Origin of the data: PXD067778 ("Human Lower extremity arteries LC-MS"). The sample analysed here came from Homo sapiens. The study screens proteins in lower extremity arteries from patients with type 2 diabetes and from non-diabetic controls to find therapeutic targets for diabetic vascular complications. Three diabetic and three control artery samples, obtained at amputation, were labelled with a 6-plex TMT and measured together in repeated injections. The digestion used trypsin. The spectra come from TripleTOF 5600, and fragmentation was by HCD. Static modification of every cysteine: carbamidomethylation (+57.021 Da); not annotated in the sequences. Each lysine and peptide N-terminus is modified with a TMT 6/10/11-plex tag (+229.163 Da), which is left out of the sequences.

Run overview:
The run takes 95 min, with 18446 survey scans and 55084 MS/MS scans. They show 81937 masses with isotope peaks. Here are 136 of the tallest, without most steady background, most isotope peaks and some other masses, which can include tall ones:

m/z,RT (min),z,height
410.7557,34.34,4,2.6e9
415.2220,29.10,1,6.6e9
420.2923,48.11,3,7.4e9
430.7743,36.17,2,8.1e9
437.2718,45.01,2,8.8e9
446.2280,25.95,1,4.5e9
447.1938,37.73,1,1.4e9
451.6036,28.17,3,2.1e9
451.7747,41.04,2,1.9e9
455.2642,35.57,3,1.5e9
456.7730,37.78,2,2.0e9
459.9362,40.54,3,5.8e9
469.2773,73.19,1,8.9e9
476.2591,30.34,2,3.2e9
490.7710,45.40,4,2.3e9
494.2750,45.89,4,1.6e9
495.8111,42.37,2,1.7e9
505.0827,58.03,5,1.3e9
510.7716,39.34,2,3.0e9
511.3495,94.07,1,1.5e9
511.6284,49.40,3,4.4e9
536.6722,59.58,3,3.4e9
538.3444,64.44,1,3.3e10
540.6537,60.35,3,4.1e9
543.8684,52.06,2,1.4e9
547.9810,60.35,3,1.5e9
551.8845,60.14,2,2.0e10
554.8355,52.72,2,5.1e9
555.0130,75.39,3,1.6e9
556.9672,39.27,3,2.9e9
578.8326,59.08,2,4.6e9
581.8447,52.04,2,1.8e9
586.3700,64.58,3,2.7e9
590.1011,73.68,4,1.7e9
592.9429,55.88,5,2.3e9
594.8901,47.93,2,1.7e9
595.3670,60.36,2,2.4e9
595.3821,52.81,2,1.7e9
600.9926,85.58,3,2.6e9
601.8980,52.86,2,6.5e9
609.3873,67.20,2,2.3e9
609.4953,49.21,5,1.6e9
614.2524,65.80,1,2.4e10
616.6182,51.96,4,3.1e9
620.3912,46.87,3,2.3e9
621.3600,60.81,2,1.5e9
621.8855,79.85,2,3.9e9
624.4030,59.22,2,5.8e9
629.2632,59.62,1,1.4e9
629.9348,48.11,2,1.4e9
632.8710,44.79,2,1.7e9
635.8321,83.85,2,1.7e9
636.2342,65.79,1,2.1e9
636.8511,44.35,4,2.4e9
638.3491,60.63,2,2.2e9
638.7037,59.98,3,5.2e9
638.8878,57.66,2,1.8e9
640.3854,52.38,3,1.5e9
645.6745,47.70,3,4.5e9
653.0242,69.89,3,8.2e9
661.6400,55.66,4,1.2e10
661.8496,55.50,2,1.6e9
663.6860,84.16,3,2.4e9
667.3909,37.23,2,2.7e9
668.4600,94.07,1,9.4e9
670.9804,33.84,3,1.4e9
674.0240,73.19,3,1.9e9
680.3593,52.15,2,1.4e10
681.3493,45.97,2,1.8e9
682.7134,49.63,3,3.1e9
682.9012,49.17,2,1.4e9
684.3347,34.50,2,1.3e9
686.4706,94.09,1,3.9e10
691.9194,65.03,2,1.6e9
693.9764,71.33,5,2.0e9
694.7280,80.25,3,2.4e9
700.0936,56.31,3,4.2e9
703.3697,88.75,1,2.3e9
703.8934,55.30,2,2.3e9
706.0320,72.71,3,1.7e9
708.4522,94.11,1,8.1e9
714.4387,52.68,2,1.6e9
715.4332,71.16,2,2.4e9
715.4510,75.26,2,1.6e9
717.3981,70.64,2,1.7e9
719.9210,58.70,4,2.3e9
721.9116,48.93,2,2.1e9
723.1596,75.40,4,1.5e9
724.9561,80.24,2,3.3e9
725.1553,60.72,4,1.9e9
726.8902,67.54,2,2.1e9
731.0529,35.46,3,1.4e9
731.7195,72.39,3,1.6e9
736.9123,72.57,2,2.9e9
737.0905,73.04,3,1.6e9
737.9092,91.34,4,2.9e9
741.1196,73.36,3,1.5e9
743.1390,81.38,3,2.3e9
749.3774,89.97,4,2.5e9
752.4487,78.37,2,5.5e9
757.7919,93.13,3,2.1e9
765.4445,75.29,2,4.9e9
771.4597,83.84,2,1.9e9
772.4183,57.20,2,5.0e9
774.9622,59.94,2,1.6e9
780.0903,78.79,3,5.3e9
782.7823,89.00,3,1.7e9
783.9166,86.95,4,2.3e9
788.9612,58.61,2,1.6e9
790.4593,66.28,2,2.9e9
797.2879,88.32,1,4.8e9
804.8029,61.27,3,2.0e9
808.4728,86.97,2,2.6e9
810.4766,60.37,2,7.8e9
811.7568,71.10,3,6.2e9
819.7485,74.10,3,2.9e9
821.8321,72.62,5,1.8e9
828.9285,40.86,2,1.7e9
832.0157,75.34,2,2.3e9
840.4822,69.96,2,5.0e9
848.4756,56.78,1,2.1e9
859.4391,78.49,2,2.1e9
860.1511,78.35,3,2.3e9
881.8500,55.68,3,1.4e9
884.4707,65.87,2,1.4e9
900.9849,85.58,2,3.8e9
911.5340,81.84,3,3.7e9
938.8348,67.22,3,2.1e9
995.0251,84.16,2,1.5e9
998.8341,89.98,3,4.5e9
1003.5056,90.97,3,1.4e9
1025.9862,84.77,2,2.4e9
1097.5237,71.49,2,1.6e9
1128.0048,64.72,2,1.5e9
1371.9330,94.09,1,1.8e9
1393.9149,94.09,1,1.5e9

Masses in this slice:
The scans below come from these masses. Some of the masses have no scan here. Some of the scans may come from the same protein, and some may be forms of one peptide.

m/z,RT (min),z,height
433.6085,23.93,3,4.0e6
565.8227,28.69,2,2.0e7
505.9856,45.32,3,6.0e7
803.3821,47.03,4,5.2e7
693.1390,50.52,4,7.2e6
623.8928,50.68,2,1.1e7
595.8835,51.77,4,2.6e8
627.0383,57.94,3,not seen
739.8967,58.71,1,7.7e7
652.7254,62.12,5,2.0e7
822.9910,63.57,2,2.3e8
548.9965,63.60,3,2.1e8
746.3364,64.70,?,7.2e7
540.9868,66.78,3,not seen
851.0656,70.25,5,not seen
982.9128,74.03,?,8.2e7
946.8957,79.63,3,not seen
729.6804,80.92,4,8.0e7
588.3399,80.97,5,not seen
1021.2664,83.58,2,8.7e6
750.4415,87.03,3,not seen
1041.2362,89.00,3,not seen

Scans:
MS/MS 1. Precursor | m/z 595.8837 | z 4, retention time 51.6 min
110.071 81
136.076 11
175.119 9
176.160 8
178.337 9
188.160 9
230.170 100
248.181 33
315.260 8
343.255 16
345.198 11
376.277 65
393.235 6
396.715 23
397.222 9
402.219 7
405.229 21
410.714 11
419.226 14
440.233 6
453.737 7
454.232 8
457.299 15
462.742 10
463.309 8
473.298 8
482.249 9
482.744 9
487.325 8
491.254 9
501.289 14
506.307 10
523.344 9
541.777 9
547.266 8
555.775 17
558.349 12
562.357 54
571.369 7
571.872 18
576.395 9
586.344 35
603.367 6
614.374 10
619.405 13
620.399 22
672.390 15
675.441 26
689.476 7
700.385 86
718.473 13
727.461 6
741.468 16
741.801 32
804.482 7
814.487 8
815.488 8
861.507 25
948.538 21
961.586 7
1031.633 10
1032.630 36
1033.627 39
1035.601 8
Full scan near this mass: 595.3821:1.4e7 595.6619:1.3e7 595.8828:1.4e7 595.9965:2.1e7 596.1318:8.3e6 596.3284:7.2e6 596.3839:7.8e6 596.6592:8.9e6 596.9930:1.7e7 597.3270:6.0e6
Fragment annotation: 136.076 is imm(Y), 230.170 is intact tag, 376.277 is y1, 393.235 is b1, 487.325 is b6++, 523.344 is y5++, 571.369 is b8++, 571.872 is y6++, 619.405 is b3, 620.399 is y7++, 718.473 is b4, 815.488 is b13-H2O++
Sequences that fit:
1. YLIVVRPAPPPSQKK [99%]
Probable co-eluting peptide: LNENHSGELWK, charge 3, m/z 595.66; its peaks: 457.299 is b2, 562.357 is y2, 586.344 is b3, 675.441 is y3, 700.385 is b4, 804.482 is y4, 861.507 is y5, 948.538 is y6

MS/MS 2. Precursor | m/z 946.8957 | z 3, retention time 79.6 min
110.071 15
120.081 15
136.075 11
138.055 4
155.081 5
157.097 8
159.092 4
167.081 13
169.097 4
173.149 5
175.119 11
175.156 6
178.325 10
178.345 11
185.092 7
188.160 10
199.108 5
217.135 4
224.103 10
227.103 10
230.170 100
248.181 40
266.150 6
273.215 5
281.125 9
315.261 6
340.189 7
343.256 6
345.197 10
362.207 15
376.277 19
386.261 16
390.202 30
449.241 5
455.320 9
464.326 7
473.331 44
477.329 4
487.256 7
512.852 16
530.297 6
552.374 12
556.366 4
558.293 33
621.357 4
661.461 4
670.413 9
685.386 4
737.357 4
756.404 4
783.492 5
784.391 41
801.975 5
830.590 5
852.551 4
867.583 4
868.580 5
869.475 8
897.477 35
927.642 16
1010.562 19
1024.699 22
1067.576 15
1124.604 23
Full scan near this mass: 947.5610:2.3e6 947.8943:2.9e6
Fragment annotation: 120.081 is imm(F), 155.081 is int(GP), 157.097 is int(PS-CO), 167.081 is int(PS-H2O), 169.097 is int(PA), 185.092 is int(PS), 199.108 is int(PE-CO), 227.103 is int(PE), 230.170 is intact tag, 266.150 is int(PAP), 340.189 is int(PEL), 362.207 is a1, 376.277 is y1, 390.202 is b1, 455.320 is y2-H2O, 464.326 is y4++, 473.331 is y2, 487.256 is b2, 512.852 is y5++, 530.297 is a3, 552.374 is int(PPK), 558.293 is b3, 784.391 is b5, 830.590 is y3, 869.475 is a6, 897.477 is b6, 927.642 is y4, 1010.562 is b7, 1024.699 is y5, 1067.576 is b8, 1124.604 is b9
Sequences that fit:
1. CPAPELLGGPSVFLFPPKPK [99%]

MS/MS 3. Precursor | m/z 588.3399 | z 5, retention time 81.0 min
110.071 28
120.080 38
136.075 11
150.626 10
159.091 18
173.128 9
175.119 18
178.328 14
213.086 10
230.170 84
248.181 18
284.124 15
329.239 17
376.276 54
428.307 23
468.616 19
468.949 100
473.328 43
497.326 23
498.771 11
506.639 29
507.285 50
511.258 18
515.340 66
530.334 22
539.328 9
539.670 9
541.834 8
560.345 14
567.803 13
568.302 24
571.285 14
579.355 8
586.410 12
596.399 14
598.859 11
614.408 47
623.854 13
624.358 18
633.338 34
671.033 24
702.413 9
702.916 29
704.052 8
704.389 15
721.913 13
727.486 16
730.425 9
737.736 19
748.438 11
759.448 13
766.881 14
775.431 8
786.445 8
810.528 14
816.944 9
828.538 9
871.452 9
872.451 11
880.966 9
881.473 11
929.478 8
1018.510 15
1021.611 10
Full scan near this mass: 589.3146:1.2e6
Fragment annotation: 110.071 is imm(H), 136.075 is imm(Y), 159.091 is imm(W), 230.170 is intact tag, 329.239 is b1, 376.276 is y1, 428.307 is b2, 497.326 is b3-H2O, 515.340 is b3, 541.834 is y5++, 586.410 is a4, 596.399 is b4-H2O, 598.859 is y6++, 614.408 is b4, 633.338 is y11+++, 671.033 is y12+++, 704.052 is y13+++, 704.389 is y13+++ M+1, 721.913 is b11++, 727.486 is b5, 737.736 is y14+++, 748.438 is y8++, 775.431 is y15+++, 810.528 is b6-H2O, 816.944 is y9++, 828.538 is b6, 872.451 is y10-NH3++, 880.966 is y10++, 881.473 is y10++ M+1
Sequences that fit:
1. VVSVLTVLHQDWLNGKEYK and a sodium ion in place of a proton (+21.982 Da), position not fixed by the fragments [90%]

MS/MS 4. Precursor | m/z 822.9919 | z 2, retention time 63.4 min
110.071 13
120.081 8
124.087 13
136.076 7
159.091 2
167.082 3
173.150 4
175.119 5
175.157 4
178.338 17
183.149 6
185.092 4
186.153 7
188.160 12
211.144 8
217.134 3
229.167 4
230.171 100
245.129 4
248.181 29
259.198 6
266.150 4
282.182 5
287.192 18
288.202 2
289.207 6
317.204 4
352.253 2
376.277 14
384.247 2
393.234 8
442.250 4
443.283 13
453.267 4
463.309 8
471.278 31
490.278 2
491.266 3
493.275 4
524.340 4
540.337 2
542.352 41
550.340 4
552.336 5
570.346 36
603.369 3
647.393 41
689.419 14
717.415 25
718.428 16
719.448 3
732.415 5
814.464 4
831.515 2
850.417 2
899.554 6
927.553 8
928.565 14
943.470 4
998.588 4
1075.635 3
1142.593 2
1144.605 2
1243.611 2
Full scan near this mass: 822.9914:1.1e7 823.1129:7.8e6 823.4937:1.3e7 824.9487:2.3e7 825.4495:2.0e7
Fragment annotation: 120.081 is imm(F), 167.082 is int(PS-H2O), 183.149 is int(PL-CO), 185.092 is int(PS), 211.144 is int(PL), 217.134 is int(FP-CO), 230.171 is intact tag, 245.129 is int(FP), 259.198 is a1, 282.182 is int(PLA), 287.192 is b1, 376.277 is y1, 384.247 is b2, 443.283 is a3, 453.267 is b3-H2O, 463.309 is y2, 471.278 is b3, 542.352 is a4, 550.340 is y3, 552.336 is b4-H2O, 570.346 is b4, 647.393 is y4, 689.419 is a5, 717.415 is b5, 718.428 is y5, 814.464 is b6, 831.515 is y6, 899.554 is a7, 927.553 is b7, 928.565 is y7, 998.588 is b8, 1075.635 is y8
Sequences that fit:
1. GPSVFPLAPSSK [99%]

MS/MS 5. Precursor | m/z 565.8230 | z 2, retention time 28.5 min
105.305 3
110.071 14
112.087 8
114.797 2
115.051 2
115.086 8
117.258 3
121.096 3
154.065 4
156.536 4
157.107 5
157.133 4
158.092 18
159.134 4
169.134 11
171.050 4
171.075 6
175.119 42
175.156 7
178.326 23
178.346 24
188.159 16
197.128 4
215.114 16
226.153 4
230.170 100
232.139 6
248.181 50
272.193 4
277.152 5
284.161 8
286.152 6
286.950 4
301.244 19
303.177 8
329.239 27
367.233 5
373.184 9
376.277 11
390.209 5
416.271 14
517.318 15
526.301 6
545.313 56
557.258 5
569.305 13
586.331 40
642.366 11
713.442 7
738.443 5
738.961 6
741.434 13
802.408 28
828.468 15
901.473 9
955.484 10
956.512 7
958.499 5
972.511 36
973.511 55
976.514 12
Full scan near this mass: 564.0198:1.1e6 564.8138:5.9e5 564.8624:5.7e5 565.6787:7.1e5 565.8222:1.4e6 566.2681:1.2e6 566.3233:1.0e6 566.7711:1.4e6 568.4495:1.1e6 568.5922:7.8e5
Fragment annotation: 112.087 is imm(R-NH3), 157.107 is y1-H2O, 158.092 is y1-NH3, 169.134 is int(PV-CO), 175.119 is y1, 197.128 is int(PV), 215.114 is y2-NH3, 230.170 is intact tag, 232.139 is y2, 284.161 is int(PVS), 286.152 is y3-NH3, 301.244 is a1, 303.177 is y3, 329.239 is b1, 373.184 is y4-NH3, 390.209 is y4, 416.271 is b2, 517.318 is a3, 545.313 is b3, 569.305 is y6-NH3, 586.331 is y6, 642.366 is b4, 713.442 is a5, 741.434 is b5, 802.408 is y8, 828.468 is b6
Sequences that fit:
1. VSEPVSAGR [99%]

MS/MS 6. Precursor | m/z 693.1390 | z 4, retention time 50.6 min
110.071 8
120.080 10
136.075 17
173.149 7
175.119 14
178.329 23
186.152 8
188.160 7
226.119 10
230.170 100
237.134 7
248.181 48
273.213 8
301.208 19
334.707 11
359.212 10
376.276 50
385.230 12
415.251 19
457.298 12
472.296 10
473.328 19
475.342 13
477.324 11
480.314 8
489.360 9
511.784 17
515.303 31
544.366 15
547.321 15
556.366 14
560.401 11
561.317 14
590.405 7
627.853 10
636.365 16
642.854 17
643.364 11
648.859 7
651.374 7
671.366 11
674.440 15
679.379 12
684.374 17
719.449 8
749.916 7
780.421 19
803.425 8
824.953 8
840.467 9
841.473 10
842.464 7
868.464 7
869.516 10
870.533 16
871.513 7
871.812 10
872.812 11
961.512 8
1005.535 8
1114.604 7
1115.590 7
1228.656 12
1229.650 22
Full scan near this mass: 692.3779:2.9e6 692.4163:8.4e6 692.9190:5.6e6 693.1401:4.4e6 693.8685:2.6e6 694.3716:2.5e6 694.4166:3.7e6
Fragment annotation: 136.075 is imm(Y), 230.170 is intact tag, 334.707 is b4++, 376.276 is y1, 415.251 is b2, 477.324 is y2, 511.784 is b7++, 561.317 is b8++, 590.405 is y3, 627.853 is y9-NH3++, 636.365 is y9++, 642.854 is b9++, 651.374 is b4-NH3, 684.374 is b16+++, 719.449 is y4, 749.916 is b11++, 780.421 is b5-NH3, 824.953 is y12++, 1005.535 is b7-NH3
Sequences that fit:
1. GQPREPQVYTLPPSRDELTK [99%]

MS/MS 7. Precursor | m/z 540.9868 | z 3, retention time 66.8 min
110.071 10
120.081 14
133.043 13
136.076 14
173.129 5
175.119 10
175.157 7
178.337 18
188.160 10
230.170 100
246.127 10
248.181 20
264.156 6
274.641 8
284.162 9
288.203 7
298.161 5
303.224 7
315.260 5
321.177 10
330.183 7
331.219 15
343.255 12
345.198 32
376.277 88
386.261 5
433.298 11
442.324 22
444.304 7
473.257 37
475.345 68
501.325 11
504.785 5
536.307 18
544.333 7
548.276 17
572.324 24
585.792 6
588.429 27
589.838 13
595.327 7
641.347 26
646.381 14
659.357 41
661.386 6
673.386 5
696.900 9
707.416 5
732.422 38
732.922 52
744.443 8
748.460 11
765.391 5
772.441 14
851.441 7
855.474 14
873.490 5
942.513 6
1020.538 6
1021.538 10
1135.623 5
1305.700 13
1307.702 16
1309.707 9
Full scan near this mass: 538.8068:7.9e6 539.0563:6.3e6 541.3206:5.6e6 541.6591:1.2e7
Fragment annotation: 133.043 is imm(C(cam)), 230.170 is intact tag, 345.198 is b1, 376.277 is y1, 473.257 is b2, 475.345 is y2, 544.333 is a3, 572.324 is b3, 588.429 is y3, 641.347 is b4-H2O, 659.357 is b4, 744.443 is a5, 748.460 is y4, 772.441 is b5, 855.474 is b6-H2O, 873.490 is b6
Sequences that fit:
1. N(+0.98)QVSLTCLVK [99%]

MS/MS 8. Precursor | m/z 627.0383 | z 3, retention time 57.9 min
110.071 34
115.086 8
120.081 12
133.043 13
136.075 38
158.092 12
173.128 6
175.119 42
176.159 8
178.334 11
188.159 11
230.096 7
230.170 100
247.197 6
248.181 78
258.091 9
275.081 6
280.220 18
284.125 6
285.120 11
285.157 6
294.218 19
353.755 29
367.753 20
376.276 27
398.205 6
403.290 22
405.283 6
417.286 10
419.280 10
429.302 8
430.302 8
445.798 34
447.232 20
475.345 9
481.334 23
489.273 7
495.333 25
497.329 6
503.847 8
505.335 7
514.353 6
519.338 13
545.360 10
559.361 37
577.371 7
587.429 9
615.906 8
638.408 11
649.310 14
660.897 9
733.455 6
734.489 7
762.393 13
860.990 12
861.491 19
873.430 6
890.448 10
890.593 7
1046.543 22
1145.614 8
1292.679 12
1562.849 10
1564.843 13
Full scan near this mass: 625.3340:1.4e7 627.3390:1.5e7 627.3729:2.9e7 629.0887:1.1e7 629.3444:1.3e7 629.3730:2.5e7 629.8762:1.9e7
Fragment annotation: 120.081 is imm(F), 133.043 is imm(C(cam)), 158.092 is y1-NH3, 175.119 is y1, 230.170 is intact tag, 285.157 is int(GVQ), 294.218 is b1++, 367.753 is b2++, 417.286 is b3++, 445.798 is b4++, 495.333 is b5++, 559.361 is b6++, 587.429 is b1, 615.906 is b7++, 649.310 is y5, 762.393 is y6, 873.430 is y7-NH3, 890.448 is y7, 890.593 is b4, 1046.543 is y9, 1145.614 is y10, 1292.679 is y11
Sequences that fit:
1. KFVGVQLCNSLR [99%]

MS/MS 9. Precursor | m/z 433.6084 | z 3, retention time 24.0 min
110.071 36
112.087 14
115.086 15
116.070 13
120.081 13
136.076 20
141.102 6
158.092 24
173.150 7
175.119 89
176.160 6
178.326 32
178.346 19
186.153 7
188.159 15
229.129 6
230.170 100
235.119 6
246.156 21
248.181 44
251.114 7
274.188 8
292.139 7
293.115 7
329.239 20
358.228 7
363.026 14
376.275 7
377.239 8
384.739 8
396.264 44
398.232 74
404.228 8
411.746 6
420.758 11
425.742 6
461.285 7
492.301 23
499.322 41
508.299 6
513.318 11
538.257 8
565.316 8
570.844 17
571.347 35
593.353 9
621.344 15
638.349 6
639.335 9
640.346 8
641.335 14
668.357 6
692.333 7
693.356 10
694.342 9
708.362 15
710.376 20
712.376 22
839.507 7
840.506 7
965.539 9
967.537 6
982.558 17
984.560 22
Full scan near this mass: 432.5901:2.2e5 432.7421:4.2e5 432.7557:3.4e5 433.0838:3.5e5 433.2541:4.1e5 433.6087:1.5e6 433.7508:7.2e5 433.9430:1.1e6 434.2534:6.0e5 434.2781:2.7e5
Fragment annotation: 110.071 is imm(H), 112.087 is imm(R-NH3), 120.081 is imm(F), 158.092 is y1-NH3, 175.119 is y1, 230.170 is intact tag, 274.188 is y2, 292.139 is int(GPH), 377.239 is b1, 396.264 is b3++, 508.299 is y4, 513.318 is b5++, 565.316 is y5
Sequences that fit:
1. FKGPHVR [95%]

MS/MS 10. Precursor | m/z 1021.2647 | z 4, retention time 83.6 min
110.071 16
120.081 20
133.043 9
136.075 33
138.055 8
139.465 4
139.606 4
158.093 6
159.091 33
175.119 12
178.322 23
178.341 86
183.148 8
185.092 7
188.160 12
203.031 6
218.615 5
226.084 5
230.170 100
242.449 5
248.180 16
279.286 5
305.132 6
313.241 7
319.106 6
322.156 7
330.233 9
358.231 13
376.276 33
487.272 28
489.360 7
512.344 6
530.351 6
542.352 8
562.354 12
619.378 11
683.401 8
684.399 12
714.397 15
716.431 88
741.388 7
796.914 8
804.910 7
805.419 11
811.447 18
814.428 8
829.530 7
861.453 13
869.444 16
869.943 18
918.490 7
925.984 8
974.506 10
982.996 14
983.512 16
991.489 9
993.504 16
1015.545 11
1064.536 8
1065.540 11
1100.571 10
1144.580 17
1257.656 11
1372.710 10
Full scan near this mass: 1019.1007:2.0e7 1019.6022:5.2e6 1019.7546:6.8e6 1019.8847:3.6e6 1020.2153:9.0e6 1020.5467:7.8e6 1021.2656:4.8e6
Fragment annotation: 110.071 is imm(H), 120.081 is imm(F), 133.043 is imm(C(cam)), 136.075 is imm(Y), 159.091 is imm(W), 230.170 is intact tag, 319.106 is int(CGT), 330.233 is a1, 358.231 is b1, 487.272 is b2, 512.344 is int(PGK), 562.354 is y2, 619.378 is y3, 683.401 is b4, 684.399 is b4 M+1, 716.431 is y4, 796.914 is b13-NH3++, 805.419 is b13++, 811.447 is b5, 869.444 is b14++, 869.943 is b14++ M+1, 925.984 is b15++, 974.506 is b16-NH3++, 982.996 is b16++, 1015.545 is b7, 1064.536 is b17++, 1144.580 is b8, 1257.656 is b9
Sequences that fit:
1. QEPVQFGEIGGHTQINYVQWYECGTTIPGKW isolated at M+1 [98%]

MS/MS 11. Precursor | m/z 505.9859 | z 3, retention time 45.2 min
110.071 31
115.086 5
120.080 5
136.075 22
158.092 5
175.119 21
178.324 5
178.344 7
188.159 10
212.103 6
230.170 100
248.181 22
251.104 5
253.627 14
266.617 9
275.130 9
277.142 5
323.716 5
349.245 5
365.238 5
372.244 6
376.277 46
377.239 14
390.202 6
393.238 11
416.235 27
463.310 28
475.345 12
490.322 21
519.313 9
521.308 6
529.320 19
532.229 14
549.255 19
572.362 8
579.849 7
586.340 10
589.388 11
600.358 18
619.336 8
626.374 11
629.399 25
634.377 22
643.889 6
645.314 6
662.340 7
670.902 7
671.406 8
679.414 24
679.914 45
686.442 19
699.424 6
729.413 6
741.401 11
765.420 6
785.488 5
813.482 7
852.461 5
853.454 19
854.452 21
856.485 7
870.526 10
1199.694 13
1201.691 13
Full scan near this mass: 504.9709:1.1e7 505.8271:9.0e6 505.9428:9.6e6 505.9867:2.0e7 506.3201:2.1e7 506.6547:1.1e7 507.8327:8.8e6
Fragment annotation: 120.080 is imm(F), 230.170 is intact tag, 323.716 is b3++, 349.245 is a1, 372.244 is b4++, 376.277 is y1, 377.239 is b1, 475.345 is y2, 490.322 is b2, 521.308 is b7++, 572.362 is y3-NH3, 589.388 is y3, 629.399 is b3-NH3, 686.442 is y4, 813.482 is b5-NH3, 870.526 is y6
Sequences that fit:
1. FLRPSPNVK [99%]

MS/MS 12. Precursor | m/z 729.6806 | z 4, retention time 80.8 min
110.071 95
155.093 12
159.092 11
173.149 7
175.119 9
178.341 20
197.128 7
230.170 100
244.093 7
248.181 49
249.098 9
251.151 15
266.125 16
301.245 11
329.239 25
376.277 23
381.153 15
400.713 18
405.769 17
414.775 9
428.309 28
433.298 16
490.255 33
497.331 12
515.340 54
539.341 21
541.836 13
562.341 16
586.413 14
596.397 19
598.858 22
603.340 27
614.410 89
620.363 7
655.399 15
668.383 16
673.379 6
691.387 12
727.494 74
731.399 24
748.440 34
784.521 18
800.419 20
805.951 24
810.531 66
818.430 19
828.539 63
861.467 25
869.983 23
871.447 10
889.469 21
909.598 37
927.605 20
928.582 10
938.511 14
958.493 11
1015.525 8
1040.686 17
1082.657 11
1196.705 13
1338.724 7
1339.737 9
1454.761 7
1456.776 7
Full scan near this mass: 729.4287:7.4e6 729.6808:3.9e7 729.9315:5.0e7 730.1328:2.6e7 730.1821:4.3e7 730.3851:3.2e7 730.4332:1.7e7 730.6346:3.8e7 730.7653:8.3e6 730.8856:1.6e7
Against scan 3, the neutral mass is about 21.97 Da lighter. Shared peaks include scan 3's b3, b4, b5, b6, y1, y5++, y6++ and y8++. Shifted by that mass, divided by the ion's charge: that scan's y9++ to 805.951, y10++ to 869.983.
Fragment annotation: 110.071 is imm(H), 159.092 is imm(W), 230.170 is intact tag, 244.093 is int(QD), 251.151 is int(LH), 266.125 is int(HQ), 301.245 is a1, 329.239 is b1, 376.277 is y1, 381.153 is int(HQD), 428.309 is b2, 497.331 is b3-H2O, 515.340 is b3, 539.341 is y2, 541.836 is y5++, 586.413 is a4, 596.397 is b4-H2O, 598.858 is y6++, 614.410 is b4, 655.399 is y7++, 668.383 is y3, 727.494 is b5, 748.440 is y8++, 805.951 is y9++, 810.531 is b6-H2O, 828.539 is b6, 861.467 is y10-NH3++, 869.983 is y10++, 909.598 is b7-H2O, 927.605 is b7, 938.511 is y11++, 1040.686 is b8, 1082.657 is y5, 1196.705 is y6
Sequences that fit:
1. VVSVLTVLHQDWLNGKEYK [99%]

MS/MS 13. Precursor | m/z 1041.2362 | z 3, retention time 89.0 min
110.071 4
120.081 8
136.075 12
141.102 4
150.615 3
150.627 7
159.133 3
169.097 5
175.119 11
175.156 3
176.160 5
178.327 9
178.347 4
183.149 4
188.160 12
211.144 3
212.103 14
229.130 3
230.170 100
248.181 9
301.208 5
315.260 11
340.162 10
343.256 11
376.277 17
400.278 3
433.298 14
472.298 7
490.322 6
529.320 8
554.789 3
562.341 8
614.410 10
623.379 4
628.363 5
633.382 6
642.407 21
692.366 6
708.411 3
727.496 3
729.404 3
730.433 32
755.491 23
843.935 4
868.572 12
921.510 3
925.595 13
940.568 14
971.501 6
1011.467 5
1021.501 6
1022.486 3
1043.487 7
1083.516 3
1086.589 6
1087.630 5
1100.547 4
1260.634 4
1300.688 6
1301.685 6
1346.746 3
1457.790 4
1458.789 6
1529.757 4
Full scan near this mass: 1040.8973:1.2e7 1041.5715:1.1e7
Fragment annotation: 120.081 is imm(F), 136.075 is imm(Y), 230.170 is intact tag, 315.260 is a1, 340.162 is int(PNQ), 343.256 is b1, 376.277 is y1, 433.298 is y2, 472.298 is b2, 529.320 is b3, 562.341 is y3, 614.410 is a4, 633.382 is y4, 642.407 is b4, 727.496 is a5, 730.433 is y5, 755.491 is b5, 868.572 is b6, 925.595 is b7, 940.568 is y7, 1087.630 is y8, 1346.746 is b11
Sequences that fit:
1. LEGLLLGYGSNVSPNQYFPLPAEGK [99%]

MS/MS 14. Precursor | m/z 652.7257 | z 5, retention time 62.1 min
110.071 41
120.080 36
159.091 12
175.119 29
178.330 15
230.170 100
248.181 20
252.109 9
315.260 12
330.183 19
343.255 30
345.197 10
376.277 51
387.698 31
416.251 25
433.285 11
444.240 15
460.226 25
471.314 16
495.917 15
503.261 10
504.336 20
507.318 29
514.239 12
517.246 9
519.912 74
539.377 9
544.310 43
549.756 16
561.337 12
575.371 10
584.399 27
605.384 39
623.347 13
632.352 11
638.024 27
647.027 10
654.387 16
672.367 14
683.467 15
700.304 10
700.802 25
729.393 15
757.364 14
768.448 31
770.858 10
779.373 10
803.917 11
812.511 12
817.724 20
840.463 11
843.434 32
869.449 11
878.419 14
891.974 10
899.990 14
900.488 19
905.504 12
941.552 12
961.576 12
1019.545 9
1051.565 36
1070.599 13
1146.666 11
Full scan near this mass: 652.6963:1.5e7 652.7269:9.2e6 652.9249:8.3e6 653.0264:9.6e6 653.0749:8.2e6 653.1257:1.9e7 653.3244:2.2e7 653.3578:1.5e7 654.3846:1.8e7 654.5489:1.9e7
Fragment annotation: 110.071 is imm(H), 120.080 is imm(F), 159.091 is imm(W), 230.170 is intact tag, 376.277 is y1, 416.251 is b1, 504.336 is y2, 544.310 is b2, 605.384 is y3, 672.367 is b3, 729.393 is b4, 768.448 is y4, 803.917 is y11++, 843.434 is b5, 869.449 is y12++, 905.504 is y5, 1019.545 is y6
Sequences that fit:
1. WQQGNVFSCSVMHEALHNHYTQK [99%]
Probable co-eluting peptide: IQLVEEELDRAQER, charge 3, m/z 653.03; its peaks: 175.119 is y1, 471.314 is b2, 503.261 is y4, 584.399 is b3, 683.467 is b4, 812.511 is b5, 941.552 is b6, 1070.599 is b7

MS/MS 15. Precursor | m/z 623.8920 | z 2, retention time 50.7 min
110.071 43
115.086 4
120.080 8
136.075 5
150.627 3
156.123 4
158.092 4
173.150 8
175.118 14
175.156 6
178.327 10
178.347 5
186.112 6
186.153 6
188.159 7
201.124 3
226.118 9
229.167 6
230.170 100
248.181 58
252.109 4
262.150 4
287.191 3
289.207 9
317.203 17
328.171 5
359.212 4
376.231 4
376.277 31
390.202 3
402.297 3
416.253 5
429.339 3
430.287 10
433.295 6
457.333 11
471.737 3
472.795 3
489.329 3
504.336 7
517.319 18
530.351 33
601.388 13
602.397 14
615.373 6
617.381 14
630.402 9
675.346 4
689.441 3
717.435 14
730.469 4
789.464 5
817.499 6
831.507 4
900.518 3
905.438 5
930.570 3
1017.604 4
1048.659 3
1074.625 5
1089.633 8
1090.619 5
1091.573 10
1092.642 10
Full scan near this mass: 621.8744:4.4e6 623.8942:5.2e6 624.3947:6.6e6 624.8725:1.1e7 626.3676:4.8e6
Fragment annotation: 230.170 is intact tag, 289.207 is a1, 317.203 is b1, 376.277 is y1, 430.287 is b2, 433.295 is y2, 489.329 is a3, 517.319 is b3, 530.351 is y3, 615.373 is prec-NH3++, 617.381 is y4, 630.402 is b4, 689.441 is a5, 717.435 is b5, 730.469 is y5, 817.499 is y6
Sequences that fit:
1. SLSLSPGK [99%]

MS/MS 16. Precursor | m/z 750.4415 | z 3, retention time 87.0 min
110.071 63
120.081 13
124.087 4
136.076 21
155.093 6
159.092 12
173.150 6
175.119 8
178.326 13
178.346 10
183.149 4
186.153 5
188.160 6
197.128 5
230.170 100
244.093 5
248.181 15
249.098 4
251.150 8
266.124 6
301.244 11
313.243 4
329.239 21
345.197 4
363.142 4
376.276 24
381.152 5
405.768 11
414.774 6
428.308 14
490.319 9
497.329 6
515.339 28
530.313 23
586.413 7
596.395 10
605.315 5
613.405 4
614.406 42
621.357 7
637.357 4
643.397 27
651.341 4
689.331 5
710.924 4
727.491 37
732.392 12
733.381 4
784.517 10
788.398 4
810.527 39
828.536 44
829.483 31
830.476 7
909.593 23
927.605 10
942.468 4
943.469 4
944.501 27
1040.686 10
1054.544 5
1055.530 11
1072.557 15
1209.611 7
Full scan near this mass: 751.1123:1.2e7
Compared with scan 12, the neutral mass is about 666.39 Da lighter. Recurring here: scan 12's b2, b3, b4, b5, b6, b7, b8 and y1. Shifted by that mass, divided by the ion's charge: that scan's y6 to 530.313 (y3 here), y11++ to 605.315 (y8++ here).
Fragment annotation: 110.071 is imm(H), 159.092 is imm(W), 230.170 is intact tag, 244.093 is int(QD), 251.150 is int(LH), 266.124 is int(HQ), 301.244 is a1, 329.239 is b1, 376.276 is y1, 381.152 is int(HQD), 428.308 is b2, 497.329 is b3-H2O, 515.339 is b3, 530.313 is y3, 586.413 is a4, 596.395 is b4-H2O, 605.315 is y8++, 614.406 is b4, 643.397 is y4, 710.924 is b11++, 727.491 is b5, 810.527 is b6-H2O, 828.536 is b6, 829.483 is y5, 909.593 is b7-H2O, 927.605 is b7, 944.501 is y6, 1040.686 is b8, 1054.544 is y7-H2O, 1055.530 is y7-NH3, 1072.557 is y7, 1209.611 is y8
Sequences that fit:
1. VVSVLTVLHQDWLN(-17.03)GK [75%]

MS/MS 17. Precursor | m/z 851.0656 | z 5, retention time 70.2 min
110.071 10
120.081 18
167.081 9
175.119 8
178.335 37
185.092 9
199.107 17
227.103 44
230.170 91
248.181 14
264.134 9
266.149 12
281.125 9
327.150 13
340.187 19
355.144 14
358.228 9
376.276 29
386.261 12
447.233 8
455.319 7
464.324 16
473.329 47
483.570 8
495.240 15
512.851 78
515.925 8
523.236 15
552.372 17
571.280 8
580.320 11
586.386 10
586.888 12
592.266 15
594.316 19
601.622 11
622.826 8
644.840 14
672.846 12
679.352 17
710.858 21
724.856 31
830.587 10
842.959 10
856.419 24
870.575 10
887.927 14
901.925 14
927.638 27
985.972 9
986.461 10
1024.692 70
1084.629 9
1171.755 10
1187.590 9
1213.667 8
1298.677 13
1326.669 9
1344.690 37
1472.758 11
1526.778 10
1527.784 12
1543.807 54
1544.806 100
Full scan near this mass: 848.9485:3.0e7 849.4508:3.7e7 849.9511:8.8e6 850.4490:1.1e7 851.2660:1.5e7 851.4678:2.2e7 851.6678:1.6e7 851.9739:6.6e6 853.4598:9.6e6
Compared with scan 2, this peptide measures about 1412.63 Da heavier. The peaks in common include that scan's y1, y2, y3, y4, y4++, y5 and y5++.
Fragment annotation: 110.071 is imm(H), 120.081 is imm(F), 230.170 is intact tag, 266.149 is int(PAP), 340.187 is int(PEL), 355.144 is int(CPP), 376.276 is y1, 455.319 is y2-H2O, 464.324 is y4++, 473.329 is y2, 483.570 is b8+++, 512.851 is y5++, 515.925 is b9+++, 523.236 is int(PPCPA), 552.372 is int(PPK), 586.386 is y6++, 586.888 is y6++ M+1, 592.266 is b3, 594.316 is b6++, 601.622 is b11+++, 644.840 is b7++, 724.856 is b8++, 830.587 is y3, 901.925 is b11++, 927.638 is y4, 985.972 is b13++, 1024.692 is y5, 1171.755 is y6
Sequences that fit:
1. SCDKTHTCPPCPAPELLGGPSVFLFPPKPK [90%]

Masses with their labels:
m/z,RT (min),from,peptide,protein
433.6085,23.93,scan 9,FKGPHVR,ABI3BP
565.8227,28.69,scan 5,VSEPVSAGR,ABI3BP
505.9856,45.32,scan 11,FLRPSPNVK,ABI3BP
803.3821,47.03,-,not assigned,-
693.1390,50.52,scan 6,GQPREPQVYTLPPSRDELTK,Immunoglobulin gamma-1 heavy chain (P0DOX5) (or a close relative)
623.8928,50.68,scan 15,SLSLSPGK,Immunoglobulin gamma-1 heavy chain (P0DOX5)
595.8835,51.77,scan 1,YLIVVRPAPPPSQKK,ABI3BP
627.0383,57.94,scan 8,KFVGVQLCNSLR,ABI3BP
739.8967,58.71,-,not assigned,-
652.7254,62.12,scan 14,WQQGNVFSCSVMHEALHNHYTQK,Immunoglobulin gamma-1 heavy chain (P0DOX5) (or a close relative)
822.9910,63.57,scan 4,GPSVFPLAPSSK,Immunoglobulin gamma-1 heavy chain (P0DOX5) (or a close relative)
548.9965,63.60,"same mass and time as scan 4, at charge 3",GPSVFPLAPSSK,Immunoglobulin gamma-1 heavy chain (P0DOX5) (or a close relative)
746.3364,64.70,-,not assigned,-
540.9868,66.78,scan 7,N(+0.98)QVSLTCLVK,Immunoglobulin gamma-1 heavy chain (P0DOX5) (or a close relative)
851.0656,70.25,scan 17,SCDKTHTCPPCPAPELLGGPSVFLFPPKPK,Immunoglobulin gamma-1 heavy chain (P0DOX5) (or a close relative)
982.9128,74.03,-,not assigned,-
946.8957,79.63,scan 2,CPAPELLGGPSVFLFPPKPK,Immunoglobulin gamma-1 heavy chain (P0DOX5) (or a close relative)
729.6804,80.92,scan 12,VVSVLTVLHQDWLNGKEYK,Immunoglobulin gamma-1 heavy chain (P0DOX5) (or a close relative)
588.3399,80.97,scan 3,VVSVLTVLHQDWLNGKEYK with a sodium ion in place of a proton (+21.982 Da) (unlocalised),Immunoglobulin gamma-1 heavy chain (P0DOX5) (or a close relative)
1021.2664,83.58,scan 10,QEPVQFGEIGGHTQINYVQWYECGTTIPGKW isolated at M+1,ABI3BP
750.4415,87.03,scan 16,VVSVLTVLHQDWLN(-17.03)GK (uncertain),"Immunoglobulin gamma-1 heavy chain (P0DOX5) (or a close relative), if the peptide is right"
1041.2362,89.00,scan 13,LEGLLLGYGSNVSPNQYFPLPAEGK,ABI3BP

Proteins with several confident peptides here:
- Scans 1, 5, 8, 9, 10, 11 and 13: 7 peptides of Target of Nesh-SH3 (ABI3BP, Q7Z7G0). These scans cover residues 47-80, 92-106, 791-797, 930-938, 968-979 and 1038-1068 of its 1068 residues.
- Scans 2, 3, 4, 6, 7, 12, 14, 15 and 17: 8 peptides of Immunoglobulin gamma-1 heavy chain (P0DOX5). These scans cover residues 124-135, 221-250, 304-322, 343-372 and 419-449 of its 449 residues. 7 of the peptides could also come from a close relative. Scan 16 may belong here too.